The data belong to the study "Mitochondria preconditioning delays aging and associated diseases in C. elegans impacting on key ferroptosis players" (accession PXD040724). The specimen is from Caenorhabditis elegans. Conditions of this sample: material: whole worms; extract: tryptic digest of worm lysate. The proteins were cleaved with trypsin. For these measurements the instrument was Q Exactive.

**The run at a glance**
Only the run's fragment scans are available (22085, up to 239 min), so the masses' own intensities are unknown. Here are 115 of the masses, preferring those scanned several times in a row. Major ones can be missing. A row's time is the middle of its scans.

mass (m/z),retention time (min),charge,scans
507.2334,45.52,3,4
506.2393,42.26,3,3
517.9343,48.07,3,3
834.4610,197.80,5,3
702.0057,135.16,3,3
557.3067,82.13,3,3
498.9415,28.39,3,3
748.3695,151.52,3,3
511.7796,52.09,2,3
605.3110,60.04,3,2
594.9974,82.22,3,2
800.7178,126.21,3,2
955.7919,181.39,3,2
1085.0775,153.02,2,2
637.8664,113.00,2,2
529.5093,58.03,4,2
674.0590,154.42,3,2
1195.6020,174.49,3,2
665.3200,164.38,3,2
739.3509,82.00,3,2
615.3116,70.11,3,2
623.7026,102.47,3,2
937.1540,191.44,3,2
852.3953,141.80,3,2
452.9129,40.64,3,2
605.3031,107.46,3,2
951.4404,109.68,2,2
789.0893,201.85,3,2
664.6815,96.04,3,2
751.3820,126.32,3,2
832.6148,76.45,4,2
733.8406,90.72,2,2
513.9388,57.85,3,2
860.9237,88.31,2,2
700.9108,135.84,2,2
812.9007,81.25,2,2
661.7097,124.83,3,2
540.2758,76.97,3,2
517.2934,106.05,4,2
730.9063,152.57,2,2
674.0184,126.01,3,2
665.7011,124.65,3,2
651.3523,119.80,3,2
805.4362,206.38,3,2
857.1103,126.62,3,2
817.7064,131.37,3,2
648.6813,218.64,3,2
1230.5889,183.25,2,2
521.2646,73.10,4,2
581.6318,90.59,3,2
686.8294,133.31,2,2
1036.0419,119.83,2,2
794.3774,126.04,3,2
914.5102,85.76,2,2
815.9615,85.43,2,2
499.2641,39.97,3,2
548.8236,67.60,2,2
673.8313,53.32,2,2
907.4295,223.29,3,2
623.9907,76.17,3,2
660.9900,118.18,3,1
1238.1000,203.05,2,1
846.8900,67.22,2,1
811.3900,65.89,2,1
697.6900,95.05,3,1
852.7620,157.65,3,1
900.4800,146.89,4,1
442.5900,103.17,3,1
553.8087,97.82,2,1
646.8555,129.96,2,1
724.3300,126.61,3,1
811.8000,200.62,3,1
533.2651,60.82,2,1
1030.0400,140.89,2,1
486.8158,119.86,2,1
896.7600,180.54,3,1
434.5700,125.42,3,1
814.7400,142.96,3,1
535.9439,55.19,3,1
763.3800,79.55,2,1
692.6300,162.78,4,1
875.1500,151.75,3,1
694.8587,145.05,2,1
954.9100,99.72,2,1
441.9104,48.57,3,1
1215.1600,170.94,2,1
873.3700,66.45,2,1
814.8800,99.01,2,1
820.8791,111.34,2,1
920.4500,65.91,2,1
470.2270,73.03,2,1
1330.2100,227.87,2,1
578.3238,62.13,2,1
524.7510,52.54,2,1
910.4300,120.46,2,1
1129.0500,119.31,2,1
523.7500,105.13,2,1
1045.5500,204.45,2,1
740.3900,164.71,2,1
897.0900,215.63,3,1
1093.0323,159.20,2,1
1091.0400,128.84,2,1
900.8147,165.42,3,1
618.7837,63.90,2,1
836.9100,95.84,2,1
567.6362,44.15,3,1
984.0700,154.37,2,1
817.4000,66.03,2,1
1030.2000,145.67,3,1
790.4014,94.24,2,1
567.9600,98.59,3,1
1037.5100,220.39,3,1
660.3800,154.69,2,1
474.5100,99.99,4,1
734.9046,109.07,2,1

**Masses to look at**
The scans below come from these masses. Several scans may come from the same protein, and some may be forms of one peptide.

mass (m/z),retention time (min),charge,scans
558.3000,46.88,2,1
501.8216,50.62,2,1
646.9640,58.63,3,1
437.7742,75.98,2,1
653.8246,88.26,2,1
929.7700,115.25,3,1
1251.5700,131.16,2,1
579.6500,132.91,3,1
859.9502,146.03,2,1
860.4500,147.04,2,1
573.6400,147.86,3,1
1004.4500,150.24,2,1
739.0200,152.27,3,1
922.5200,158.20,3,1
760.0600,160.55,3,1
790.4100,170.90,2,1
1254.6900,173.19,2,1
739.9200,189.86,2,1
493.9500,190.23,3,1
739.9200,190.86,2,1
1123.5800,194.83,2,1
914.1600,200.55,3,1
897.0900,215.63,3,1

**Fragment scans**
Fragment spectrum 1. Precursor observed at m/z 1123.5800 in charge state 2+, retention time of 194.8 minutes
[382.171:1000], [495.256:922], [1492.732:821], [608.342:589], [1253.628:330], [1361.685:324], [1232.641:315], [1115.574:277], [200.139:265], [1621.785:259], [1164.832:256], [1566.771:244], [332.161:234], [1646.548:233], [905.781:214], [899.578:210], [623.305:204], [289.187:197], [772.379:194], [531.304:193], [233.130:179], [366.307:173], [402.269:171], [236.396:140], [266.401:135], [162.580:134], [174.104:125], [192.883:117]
Annotation:
289.187 → y3
402.269 → y4
531.304 → y5
1232.641 → y11
1361.685 → y12
1492.732 → y13
1621.785 → y14
382.171 → b5-NH3
495.256 → b6-NH3
608.342 → b7-NH3
200.139 → a2
Putative peptide: QVGGGLLEMESIQEMLELAAK
Probability correct: 0.90
Runners-up: -

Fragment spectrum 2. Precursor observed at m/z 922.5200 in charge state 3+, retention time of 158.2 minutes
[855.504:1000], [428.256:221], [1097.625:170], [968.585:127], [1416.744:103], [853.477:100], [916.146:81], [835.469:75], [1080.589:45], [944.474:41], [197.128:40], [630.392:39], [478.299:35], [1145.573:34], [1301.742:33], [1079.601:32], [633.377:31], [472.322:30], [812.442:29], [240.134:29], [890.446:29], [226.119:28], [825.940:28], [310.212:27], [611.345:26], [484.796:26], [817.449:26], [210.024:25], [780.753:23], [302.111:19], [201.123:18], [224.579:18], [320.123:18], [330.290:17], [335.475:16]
Annotation:
472.322 → y4
630.392 → y6
855.504 → y8
428.256 → y8++
968.585 → y9
484.796 → y9++
1097.625 → y10
1416.744 → y13
853.477 → b8
240.134 → b2-H2O
835.469 → b8-H2O
825.940 → b16-NH3++
197.128 → int VP
201.123 → int LS
226.119 → int PQ
310.212 → int PVL
320.123 → int DGF
Putative peptide: EKTPLGQVPVLSVDGFEIPQSAAIIR via the M+1 peak
Probability correct: 0.90
Runners-up: -

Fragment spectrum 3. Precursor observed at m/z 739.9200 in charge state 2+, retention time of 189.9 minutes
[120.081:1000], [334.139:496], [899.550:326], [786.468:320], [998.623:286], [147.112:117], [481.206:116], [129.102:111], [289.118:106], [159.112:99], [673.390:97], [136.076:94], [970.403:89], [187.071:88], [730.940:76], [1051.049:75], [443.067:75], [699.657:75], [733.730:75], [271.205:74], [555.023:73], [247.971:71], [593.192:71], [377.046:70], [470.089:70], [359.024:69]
Annotation:
147.112 → y1
673.390 → y6
786.468 → y7
899.550 → y8
998.623 → y9
187.071 → b2
334.139 → b3
481.206 → b4
129.102 → y1-H2O
120.081 → Imm-F
Putative peptide: DAFFVIINGILEK
Probability correct: 0.99
Runners-up: -

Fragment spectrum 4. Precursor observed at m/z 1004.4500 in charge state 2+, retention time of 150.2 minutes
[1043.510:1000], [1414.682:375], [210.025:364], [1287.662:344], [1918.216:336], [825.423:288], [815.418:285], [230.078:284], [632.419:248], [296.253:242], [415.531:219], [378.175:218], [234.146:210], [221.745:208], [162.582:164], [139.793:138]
Annotation:
234.146 → y2
1043.510 → y10
1414.682 → y13
230.078 → b3
Putative peptide: GGDEYAEELSAAFQAAYSK via the M+1 peak
Probability correct: 0.60
Runners-up: -

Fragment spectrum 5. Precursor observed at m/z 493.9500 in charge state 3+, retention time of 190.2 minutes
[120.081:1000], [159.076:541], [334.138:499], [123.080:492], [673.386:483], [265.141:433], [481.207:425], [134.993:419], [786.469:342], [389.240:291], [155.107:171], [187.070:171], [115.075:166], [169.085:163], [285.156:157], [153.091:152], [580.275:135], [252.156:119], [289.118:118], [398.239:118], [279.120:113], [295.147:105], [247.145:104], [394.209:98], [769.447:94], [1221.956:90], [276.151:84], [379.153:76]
Annotation:
276.151 → y2
389.240 → y3
673.386 → y6
786.469 → y7
187.070 → b2
334.138 → b3
481.207 → b4
580.275 → b5
769.447 → y7-NH3
159.076 → a2
247.145 → int FV
285.156 → int ING
394.209 → int FFV
398.239 → int IING
120.081 → Imm-F
Putative peptide: DAFFVIINGILEK via the M+1 peak
Probability correct: 0.99
Runners-up: -

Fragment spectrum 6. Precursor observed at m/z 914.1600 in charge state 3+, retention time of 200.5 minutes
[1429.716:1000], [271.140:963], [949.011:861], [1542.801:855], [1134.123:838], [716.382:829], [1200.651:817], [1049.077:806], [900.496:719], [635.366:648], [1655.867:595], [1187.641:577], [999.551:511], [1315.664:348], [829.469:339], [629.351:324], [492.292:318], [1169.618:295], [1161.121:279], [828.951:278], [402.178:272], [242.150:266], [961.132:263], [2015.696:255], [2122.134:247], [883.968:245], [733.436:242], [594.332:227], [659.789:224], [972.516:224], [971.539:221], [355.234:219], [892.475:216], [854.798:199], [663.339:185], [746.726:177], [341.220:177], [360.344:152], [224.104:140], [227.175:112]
Annotation: nothing assigned
Putative peptide: unidentified

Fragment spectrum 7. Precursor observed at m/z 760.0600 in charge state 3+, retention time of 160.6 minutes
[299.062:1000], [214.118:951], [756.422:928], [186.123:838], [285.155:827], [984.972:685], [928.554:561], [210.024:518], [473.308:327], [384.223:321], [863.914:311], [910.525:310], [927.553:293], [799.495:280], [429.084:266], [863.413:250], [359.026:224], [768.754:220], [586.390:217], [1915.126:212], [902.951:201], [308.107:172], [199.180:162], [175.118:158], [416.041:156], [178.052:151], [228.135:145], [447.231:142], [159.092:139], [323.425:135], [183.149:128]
Annotation:
473.308 → y4
586.390 → y5
799.495 → y7
927.553 → y8
214.118 → b2
285.155 → b3
384.223 → b4
910.525 → y8-NH3
186.123 → a2
928.554 → y8 isotope
Putative peptide: NVAVSNDFSSTDIQNVINVLK via the M+1 peak
Probability correct: 0.60
Runners-up: NVAVSN[Deamidated]DFSSTDIQNVINVLK, probability 0.25

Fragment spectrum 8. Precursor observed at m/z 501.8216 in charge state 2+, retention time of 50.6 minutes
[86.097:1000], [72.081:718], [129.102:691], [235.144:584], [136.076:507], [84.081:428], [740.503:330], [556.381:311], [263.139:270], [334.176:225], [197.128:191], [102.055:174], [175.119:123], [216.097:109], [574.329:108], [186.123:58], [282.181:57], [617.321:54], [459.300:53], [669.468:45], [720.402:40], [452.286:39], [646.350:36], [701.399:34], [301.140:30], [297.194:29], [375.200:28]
Annotation:
556.381 → y5
669.468 → y6
740.503 → y7
452.286 → y8++
263.139 → b2
334.176 → b3
129.102 → y1-H2O
235.144 → a2
282.181 → int AIP
72.081 → Imm-V
84.081 → Imm-K-NH3
86.097 → Imm-L/I
136.076 → Imm-Y
Putative peptide: VYAIPAIKK
Probability correct: 0.99
Runners-up: -

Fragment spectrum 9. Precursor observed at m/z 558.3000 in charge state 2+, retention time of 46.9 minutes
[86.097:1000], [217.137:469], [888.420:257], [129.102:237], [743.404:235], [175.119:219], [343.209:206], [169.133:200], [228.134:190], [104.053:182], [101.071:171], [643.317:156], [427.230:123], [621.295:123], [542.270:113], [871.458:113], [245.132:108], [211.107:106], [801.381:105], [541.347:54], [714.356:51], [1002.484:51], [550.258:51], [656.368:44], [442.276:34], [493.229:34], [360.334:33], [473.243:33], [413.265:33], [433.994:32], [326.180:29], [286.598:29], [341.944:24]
Annotation:
175.119 → y1
343.209 → y3
442.276 → y4
541.347 → y5
656.368 → y6
743.404 → y7
871.458 → y8
245.132 → b2
326.180 → y3-NH3
427.230 → y8-H2O++
217.137 → a2
86.097 → Imm-L/I
101.071 → Imm-Q
104.053 → Imm-M
Putative peptide: IMQSDVVPAR
Probability correct: 0.99
Runners-up: -

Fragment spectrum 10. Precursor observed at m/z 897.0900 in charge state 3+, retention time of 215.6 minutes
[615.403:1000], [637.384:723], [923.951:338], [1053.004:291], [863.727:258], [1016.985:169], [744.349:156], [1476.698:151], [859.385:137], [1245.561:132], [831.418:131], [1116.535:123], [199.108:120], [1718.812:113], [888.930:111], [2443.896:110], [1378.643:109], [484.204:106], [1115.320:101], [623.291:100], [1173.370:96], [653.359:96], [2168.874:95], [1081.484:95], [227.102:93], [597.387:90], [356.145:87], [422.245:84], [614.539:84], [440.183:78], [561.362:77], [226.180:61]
Annotation:
744.349 → y6
859.385 → y7
1476.698 → y12
923.951 → y16++
1016.985 → y17++
1116.535 → y19++
1245.561 → y21++
199.108 → b2
623.291 → y10-NH3++
356.145 → int PEE
484.204 → int PEEQ
Putative peptide: TPEEQAWADAIVDQFKDFMGSFR via the M+1 peak
Probability correct: 0.80
Runners-up: TPEEQAWADAIVDQFKDFM[Oxidation]GAFR via the M+1 peak, probability 0.10

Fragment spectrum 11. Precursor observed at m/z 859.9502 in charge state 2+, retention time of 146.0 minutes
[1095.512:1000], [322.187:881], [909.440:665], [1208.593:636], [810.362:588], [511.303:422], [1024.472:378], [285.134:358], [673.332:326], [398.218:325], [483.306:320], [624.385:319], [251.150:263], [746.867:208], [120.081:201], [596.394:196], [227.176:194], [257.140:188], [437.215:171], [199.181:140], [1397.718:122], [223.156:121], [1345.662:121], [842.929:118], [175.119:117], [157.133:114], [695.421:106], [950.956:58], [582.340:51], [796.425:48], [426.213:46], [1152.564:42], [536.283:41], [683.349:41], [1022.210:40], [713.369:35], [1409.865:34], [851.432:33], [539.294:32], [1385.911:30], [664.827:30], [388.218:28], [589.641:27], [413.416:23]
Annotation:
175.119 → y1
322.187 → y2
437.215 → y3
909.440 → y7
1024.472 → y8
1095.512 → y9
1208.593 → y10
1345.662 → y11
673.332 → y11++
746.867 → y12++
227.176 → b2
511.303 → b4
624.385 → b5
695.421 → b6
1397.718 → b12
199.181 → a2
483.306 → a4
596.394 → a5
851.432 → p-NH3++
223.156 → int HL-CO
251.150 → int HL
257.140 → int FH-CO
285.134 → int FH
398.218 → int LFH
120.081 → Imm-F
Putative peptide: ILFHLADVPFEDFR
Probability correct: 0.99
Runners-up: -

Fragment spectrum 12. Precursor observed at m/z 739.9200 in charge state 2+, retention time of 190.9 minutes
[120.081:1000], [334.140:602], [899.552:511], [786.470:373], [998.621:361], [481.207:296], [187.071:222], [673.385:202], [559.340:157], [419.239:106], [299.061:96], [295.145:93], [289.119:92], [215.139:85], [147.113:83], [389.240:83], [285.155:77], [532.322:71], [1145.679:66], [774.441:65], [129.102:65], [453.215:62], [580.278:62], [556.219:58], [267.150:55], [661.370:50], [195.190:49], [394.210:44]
The same precursor as scan 3. The peaks in common include scan 3's b2, b3, b4, y1, y6, y7, y8 and y9.
Annotation:
147.113 → y1
389.240 → y3
559.340 → y5
673.385 → y6
786.470 → y7
899.552 → y8
998.621 → y9
1145.679 → y10
187.071 → b2
334.140 → b3
481.207 → b4
580.278 → b5
129.102 → y1-H2O
267.150 → int FF-CO
285.155 → int ING
295.145 → int FF
394.210 → int FFV
120.081 → Imm-F
Putative peptide: DAFFVIINGILEK
Probability correct: 0.99
Runners-up: -

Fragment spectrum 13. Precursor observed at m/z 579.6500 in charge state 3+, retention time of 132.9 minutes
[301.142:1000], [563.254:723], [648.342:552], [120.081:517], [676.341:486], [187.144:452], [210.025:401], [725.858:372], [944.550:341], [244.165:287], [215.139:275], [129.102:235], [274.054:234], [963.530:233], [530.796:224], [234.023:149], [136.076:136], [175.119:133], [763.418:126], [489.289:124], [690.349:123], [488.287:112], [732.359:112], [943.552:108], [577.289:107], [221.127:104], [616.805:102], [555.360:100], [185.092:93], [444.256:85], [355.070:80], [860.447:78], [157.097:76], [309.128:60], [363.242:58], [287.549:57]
Annotation:
244.165 → y2
488.287 → y4
763.418 → y6
963.530 → y8
530.796 → y9++
563.254 → b5
676.341 → b6
129.102 → y1-H2O
648.342 → a6
120.081 → Imm-F
Putative peptide: RDFSGIPSLFQPFPK via the M+1 peak
Probability correct: 0.90
Runners-up: -

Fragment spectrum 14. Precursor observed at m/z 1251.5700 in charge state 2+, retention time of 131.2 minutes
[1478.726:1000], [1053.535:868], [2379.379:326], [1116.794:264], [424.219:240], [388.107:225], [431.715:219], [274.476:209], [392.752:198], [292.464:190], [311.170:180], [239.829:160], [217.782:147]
Annotation:
424.219 → y3
1053.535 → y9
1478.726 → y13
311.170 → int PNV
Putative peptide: FMADAESVGDPNVDPNALSFYNK via the M+1 peak
Probability correct: 0.60
Runners-up: -

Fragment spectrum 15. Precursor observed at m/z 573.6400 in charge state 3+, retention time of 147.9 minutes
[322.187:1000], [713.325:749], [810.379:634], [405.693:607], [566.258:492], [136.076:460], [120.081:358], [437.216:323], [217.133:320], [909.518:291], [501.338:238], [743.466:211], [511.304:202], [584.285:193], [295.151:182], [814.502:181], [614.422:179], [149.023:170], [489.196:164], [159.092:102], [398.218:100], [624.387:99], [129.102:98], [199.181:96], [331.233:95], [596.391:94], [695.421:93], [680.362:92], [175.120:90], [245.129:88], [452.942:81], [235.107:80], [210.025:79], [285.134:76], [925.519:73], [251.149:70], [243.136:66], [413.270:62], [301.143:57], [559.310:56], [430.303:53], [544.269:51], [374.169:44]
Same neutral mass as scan 11, in a different charge state, but 2 min later. Shared peaks include scan 11's b4, b5, b6, y1, y2 and y3.
Annotation:
175.120 → y1
322.187 → y2
437.216 → y3
566.258 → y4
713.325 → y5
810.379 → y6
405.693 → y6++
511.304 → b4
624.387 → b5
695.421 → b6
909.518 → b8
199.181 → a2
596.391 → a5
217.133 → int PF-CO
245.129 → int PF
251.149 → int HL
285.134 → int FH
374.169 → int PFE
398.218 → int LFH
489.196 → int PFED
120.081 → Imm-F
Putative peptide: ILFHLADVPFEDFR
Probability correct: 0.90
Runners-up: -

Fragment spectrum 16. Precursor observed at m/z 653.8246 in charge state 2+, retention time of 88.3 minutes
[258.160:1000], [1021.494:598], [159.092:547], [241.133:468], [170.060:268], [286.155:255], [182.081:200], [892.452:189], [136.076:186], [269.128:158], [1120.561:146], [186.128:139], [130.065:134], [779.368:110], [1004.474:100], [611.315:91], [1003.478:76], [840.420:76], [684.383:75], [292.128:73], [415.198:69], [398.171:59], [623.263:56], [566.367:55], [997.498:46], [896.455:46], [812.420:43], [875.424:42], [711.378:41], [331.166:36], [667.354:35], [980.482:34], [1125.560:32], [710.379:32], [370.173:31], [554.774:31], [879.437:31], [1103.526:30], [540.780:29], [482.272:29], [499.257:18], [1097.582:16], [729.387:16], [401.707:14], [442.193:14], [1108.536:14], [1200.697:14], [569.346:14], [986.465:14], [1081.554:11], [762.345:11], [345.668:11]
Annotation:
182.081 → y1
623.263 → y5
779.368 → y6
892.452 → y7
1021.494 → y8
1120.561 → y9
286.155 → b2
415.198 → b3
684.383 → b5
896.455 → b7
499.257 → b8++
1125.560 → b9
292.128 → y2-H2O
762.345 → y6-NH3
875.424 → y7-NH3
1003.478 → y8-H2O
1004.474 → y8-NH3
1103.526 → y9-NH3
667.354 → b5-NH3
879.437 → b7-NH3
980.482 → b8-NH3
1108.536 → b9-NH3
554.774 → b9-NH3++
258.160 → a2
442.193 → int PDTQ
482.272 → int IRPD
136.076 → Imm-Y
159.092 → Imm-W
Putative peptide: WVEIRPDTQY
Probability correct: 0.99
Runners-up: -

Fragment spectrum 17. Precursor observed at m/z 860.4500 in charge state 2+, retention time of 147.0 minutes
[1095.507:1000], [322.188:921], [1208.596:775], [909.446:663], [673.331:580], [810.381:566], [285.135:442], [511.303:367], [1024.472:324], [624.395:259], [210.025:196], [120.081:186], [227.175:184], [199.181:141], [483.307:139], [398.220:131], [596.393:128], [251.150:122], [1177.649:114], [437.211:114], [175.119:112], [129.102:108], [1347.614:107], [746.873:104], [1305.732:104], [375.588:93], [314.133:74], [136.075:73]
Annotation:
175.119 → y1
322.188 → y2
437.211 → y3
810.381 → y6
909.446 → y7
1024.472 → y8
1095.507 → y9
1208.596 → y10
673.331 → y11++
746.873 → y12++
227.175 → b2
511.303 → b4
624.395 → b5
199.181 → a2
483.307 → a4
596.393 → a5
251.150 → int HL
285.135 → int FH
398.220 → int LFH
120.081 → Imm-F
Putative peptide: ILFHLADVPFEDFR via the M+1 peak
Probability correct: 0.99
Runners-up: -

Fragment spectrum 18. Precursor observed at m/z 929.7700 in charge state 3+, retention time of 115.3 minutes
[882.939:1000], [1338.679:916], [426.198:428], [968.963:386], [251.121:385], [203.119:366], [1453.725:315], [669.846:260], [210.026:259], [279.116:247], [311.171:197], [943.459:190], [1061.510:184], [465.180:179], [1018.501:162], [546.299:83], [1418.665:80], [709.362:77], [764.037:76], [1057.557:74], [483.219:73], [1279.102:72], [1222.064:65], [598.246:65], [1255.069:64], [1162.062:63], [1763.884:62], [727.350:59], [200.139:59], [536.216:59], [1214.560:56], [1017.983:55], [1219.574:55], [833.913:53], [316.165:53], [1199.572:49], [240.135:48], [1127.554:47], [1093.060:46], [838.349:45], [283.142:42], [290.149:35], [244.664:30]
Annotation:
546.299 → y4
709.362 → y5
943.459 → y7
1338.679 → y11
669.846 → y11++
1453.725 → y12
727.350 → y12++
882.939 → y15++
968.963 → y17++
1018.501 → y18++
1162.062 → y21++
1219.574 → y22++
1255.069 → y23++
279.116 → b2
465.180 → b4
536.216 → b5
251.121 → a2
283.142 → int PNA
426.198 → int VDPN
Putative peptide: FMADAESVGDPN[Deamidated]VDPNALSFYNKER
Probability correct: 0.75
Runners-up: FMADAESVGDPNVDPNALSFYNKER via the M+1 peak, probability 0.15

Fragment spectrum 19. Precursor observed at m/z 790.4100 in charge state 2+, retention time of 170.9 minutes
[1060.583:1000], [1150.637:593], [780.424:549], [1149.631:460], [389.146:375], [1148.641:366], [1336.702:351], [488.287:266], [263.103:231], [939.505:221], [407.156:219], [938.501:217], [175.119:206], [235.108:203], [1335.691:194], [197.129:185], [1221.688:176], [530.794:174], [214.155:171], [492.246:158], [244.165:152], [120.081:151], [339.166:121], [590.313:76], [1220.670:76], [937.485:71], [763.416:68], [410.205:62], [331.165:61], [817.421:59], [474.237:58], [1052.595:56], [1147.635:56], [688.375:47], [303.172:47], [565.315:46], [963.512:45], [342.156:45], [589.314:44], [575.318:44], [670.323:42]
Annotation:
244.165 → y2
488.287 → y4
763.416 → y6
1060.583 → y9
530.794 → y9++
263.103 → b2
407.156 → b4
389.146 → b4-H2O
235.108 → a2
120.081 → Imm-F
Putative peptide: DFSGIPSLFQPFPK
Probability correct: 0.99
Runners-up: -

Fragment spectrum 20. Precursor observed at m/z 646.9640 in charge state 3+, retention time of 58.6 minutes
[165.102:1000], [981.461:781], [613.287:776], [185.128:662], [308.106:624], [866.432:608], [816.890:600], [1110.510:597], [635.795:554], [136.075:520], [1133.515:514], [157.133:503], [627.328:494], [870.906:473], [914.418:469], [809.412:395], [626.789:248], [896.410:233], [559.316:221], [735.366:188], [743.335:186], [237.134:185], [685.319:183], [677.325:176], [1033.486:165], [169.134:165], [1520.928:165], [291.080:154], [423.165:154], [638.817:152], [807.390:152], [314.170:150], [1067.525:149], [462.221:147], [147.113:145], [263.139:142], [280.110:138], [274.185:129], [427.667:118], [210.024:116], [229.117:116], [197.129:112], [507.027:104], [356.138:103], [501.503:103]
Annotation:
147.113 → y1
462.221 → y4
1133.515 → y11
635.795 → y12++
685.319 → y13++
896.410 → y16++
308.106 → b2
626.789 → y12-H2O++
807.390 → y15-H2O++
280.110 → a2
136.075 → Imm-Y
Putative peptide: FC[Carbamidomethyl]YVVHTGAASFHDAEK
Probability correct: 0.90
Runners-up: -

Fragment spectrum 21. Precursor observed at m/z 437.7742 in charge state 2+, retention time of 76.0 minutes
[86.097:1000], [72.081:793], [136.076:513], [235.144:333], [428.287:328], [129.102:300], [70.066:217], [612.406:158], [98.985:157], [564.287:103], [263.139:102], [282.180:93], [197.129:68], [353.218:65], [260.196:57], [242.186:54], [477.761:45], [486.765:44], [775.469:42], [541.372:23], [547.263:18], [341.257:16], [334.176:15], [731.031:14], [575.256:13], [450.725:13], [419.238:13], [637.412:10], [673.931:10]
Compared with scan 8, this peptide measures about 128.09 Da lighter. Recurring here: that scan's b2 and b3. Moved by the same mass: scan 8's y5 to 428.287 (y4 here), y6 to 541.372 (y5 here), y7 to 612.406 (y6 here).
Annotation:
260.196 → y2
428.287 → y4
541.372 → y5
612.406 → y6
775.469 → y7
263.139 → b2
334.176 → b3
129.102 → y1-H2O
242.186 → y2-H2O
235.144 → a2
282.180 → int AIP
353.218 → int AIPA
70.066 → Imm-P
72.081 → Imm-V
86.097 → Imm-L/I
136.076 → Imm-Y
Putative peptide: VYAIPAIK
Probability correct: 0.99
Runners-up: -

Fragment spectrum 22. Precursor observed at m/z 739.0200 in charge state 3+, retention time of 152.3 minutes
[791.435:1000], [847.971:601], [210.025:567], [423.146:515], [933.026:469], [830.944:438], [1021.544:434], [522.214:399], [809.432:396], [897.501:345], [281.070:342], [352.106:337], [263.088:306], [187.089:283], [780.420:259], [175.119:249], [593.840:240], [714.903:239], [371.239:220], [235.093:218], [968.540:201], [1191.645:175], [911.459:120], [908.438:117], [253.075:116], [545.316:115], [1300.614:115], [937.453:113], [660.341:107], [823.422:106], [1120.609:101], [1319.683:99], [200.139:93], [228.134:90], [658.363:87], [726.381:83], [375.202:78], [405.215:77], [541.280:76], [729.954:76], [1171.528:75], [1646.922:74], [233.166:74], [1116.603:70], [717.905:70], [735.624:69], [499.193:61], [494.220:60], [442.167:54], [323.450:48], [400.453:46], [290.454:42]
Annotation: nothing assigned
Putative peptide: no peptide assigned

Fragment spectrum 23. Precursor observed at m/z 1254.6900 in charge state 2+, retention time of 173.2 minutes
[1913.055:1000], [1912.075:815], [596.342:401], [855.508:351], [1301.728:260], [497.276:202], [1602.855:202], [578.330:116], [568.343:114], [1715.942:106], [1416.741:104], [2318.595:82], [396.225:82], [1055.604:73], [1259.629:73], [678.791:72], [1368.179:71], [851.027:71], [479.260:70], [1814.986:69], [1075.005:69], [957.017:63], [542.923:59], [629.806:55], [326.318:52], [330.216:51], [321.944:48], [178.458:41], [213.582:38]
Annotation:
855.508 → y8
1301.728 → y12
1416.741 → y13
1602.855 → y15
1715.942 → y16
1912.075 → y18
497.276 → b5
596.342 → b6
479.260 → b5-H2O
578.330 → b6-H2O
396.225 → int PLGQ
Putative peptide: TPLGQVPVLSVDGFEIPQSAAIIR via the M+1 peak
Probability correct: 0.90
Runners-up: -

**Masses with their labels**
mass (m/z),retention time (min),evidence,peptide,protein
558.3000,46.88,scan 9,IMQSDVVPAR,gst-26
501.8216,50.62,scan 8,VYAIPAIKK,gst-26
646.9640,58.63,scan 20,FC[Carbamidomethyl]YVVHTGAASFHDAEK,clec-150
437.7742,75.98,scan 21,VYAIPAIK,gst-26
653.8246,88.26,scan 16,WVEIRPDTQY,gst-26
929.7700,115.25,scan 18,FMADAESVGDPN[Deamidated]VDPNALSFYNKER (uncertain),clec-150
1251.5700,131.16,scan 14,FMADAESVGDPNVDPNALSFYNK via the M+1 peak (uncertain),"clec-150, if the peptide is right"
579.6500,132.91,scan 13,RDFSGIPSLFQPFPK via the M+1 peak,clec-150
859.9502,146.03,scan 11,ILFHLADVPFEDFR,gst-26
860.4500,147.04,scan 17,ILFHLADVPFEDFR via the M+1 peak,gst-26
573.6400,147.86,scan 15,ILFHLADVPFEDFR,gst-26
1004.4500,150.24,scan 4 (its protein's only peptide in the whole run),GGDEYAEELSAAFQAAYSK via the M+1 peak (uncertain),"exos-7, if the peptide is right (rests on one peptide)"
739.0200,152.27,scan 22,unlabelled,-
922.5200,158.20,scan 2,EKTPLGQVPVLSVDGFEIPQSAAIIR via the M+1 peak,gst-26
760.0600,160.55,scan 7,NVAVSNDFSSTDIQNVINVLK via the M+1 peak (uncertain),clec-150
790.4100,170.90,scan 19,DFSGIPSLFQPFPK,clec-150
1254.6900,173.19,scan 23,TPLGQVPVLSVDGFEIPQSAAIIR via the M+1 peak,gst-26
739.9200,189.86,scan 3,DAFFVIINGILEK,gst-26
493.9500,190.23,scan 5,DAFFVIINGILEK via the M+1 peak,gst-26
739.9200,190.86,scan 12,DAFFVIINGILEK,gst-26
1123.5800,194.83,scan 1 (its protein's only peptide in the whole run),QVGGGLLEMESIQEMLELAAK,exos-7 (rests on one peptide)
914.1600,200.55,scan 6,unlabelled,-
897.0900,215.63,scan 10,TPEEQAWADAIVDQFKDFMGSFR via the M+1 peak (uncertain),"gst-26, if the peptide is right"

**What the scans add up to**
- Scans 2, 3, 5, 8, 9, 11, 12, 15, 16, 17, 21 and 23: 8 peptides of glutathione transferase (gst-26, Q9NAB4). These scans cover residues 20-33, 46-71, 123-145 and 191-209 of its 209 residues. Scan 10 may belong here too.
- Scans 7, 13, 18, 19 and 20: 5 peptides of C-type lectin domain-containing protein (clec-150, O44871). These scans cover residues 37-53, 178-202, 303-317 and 340-360 of its 362 residues. Scan 14 may belong here too.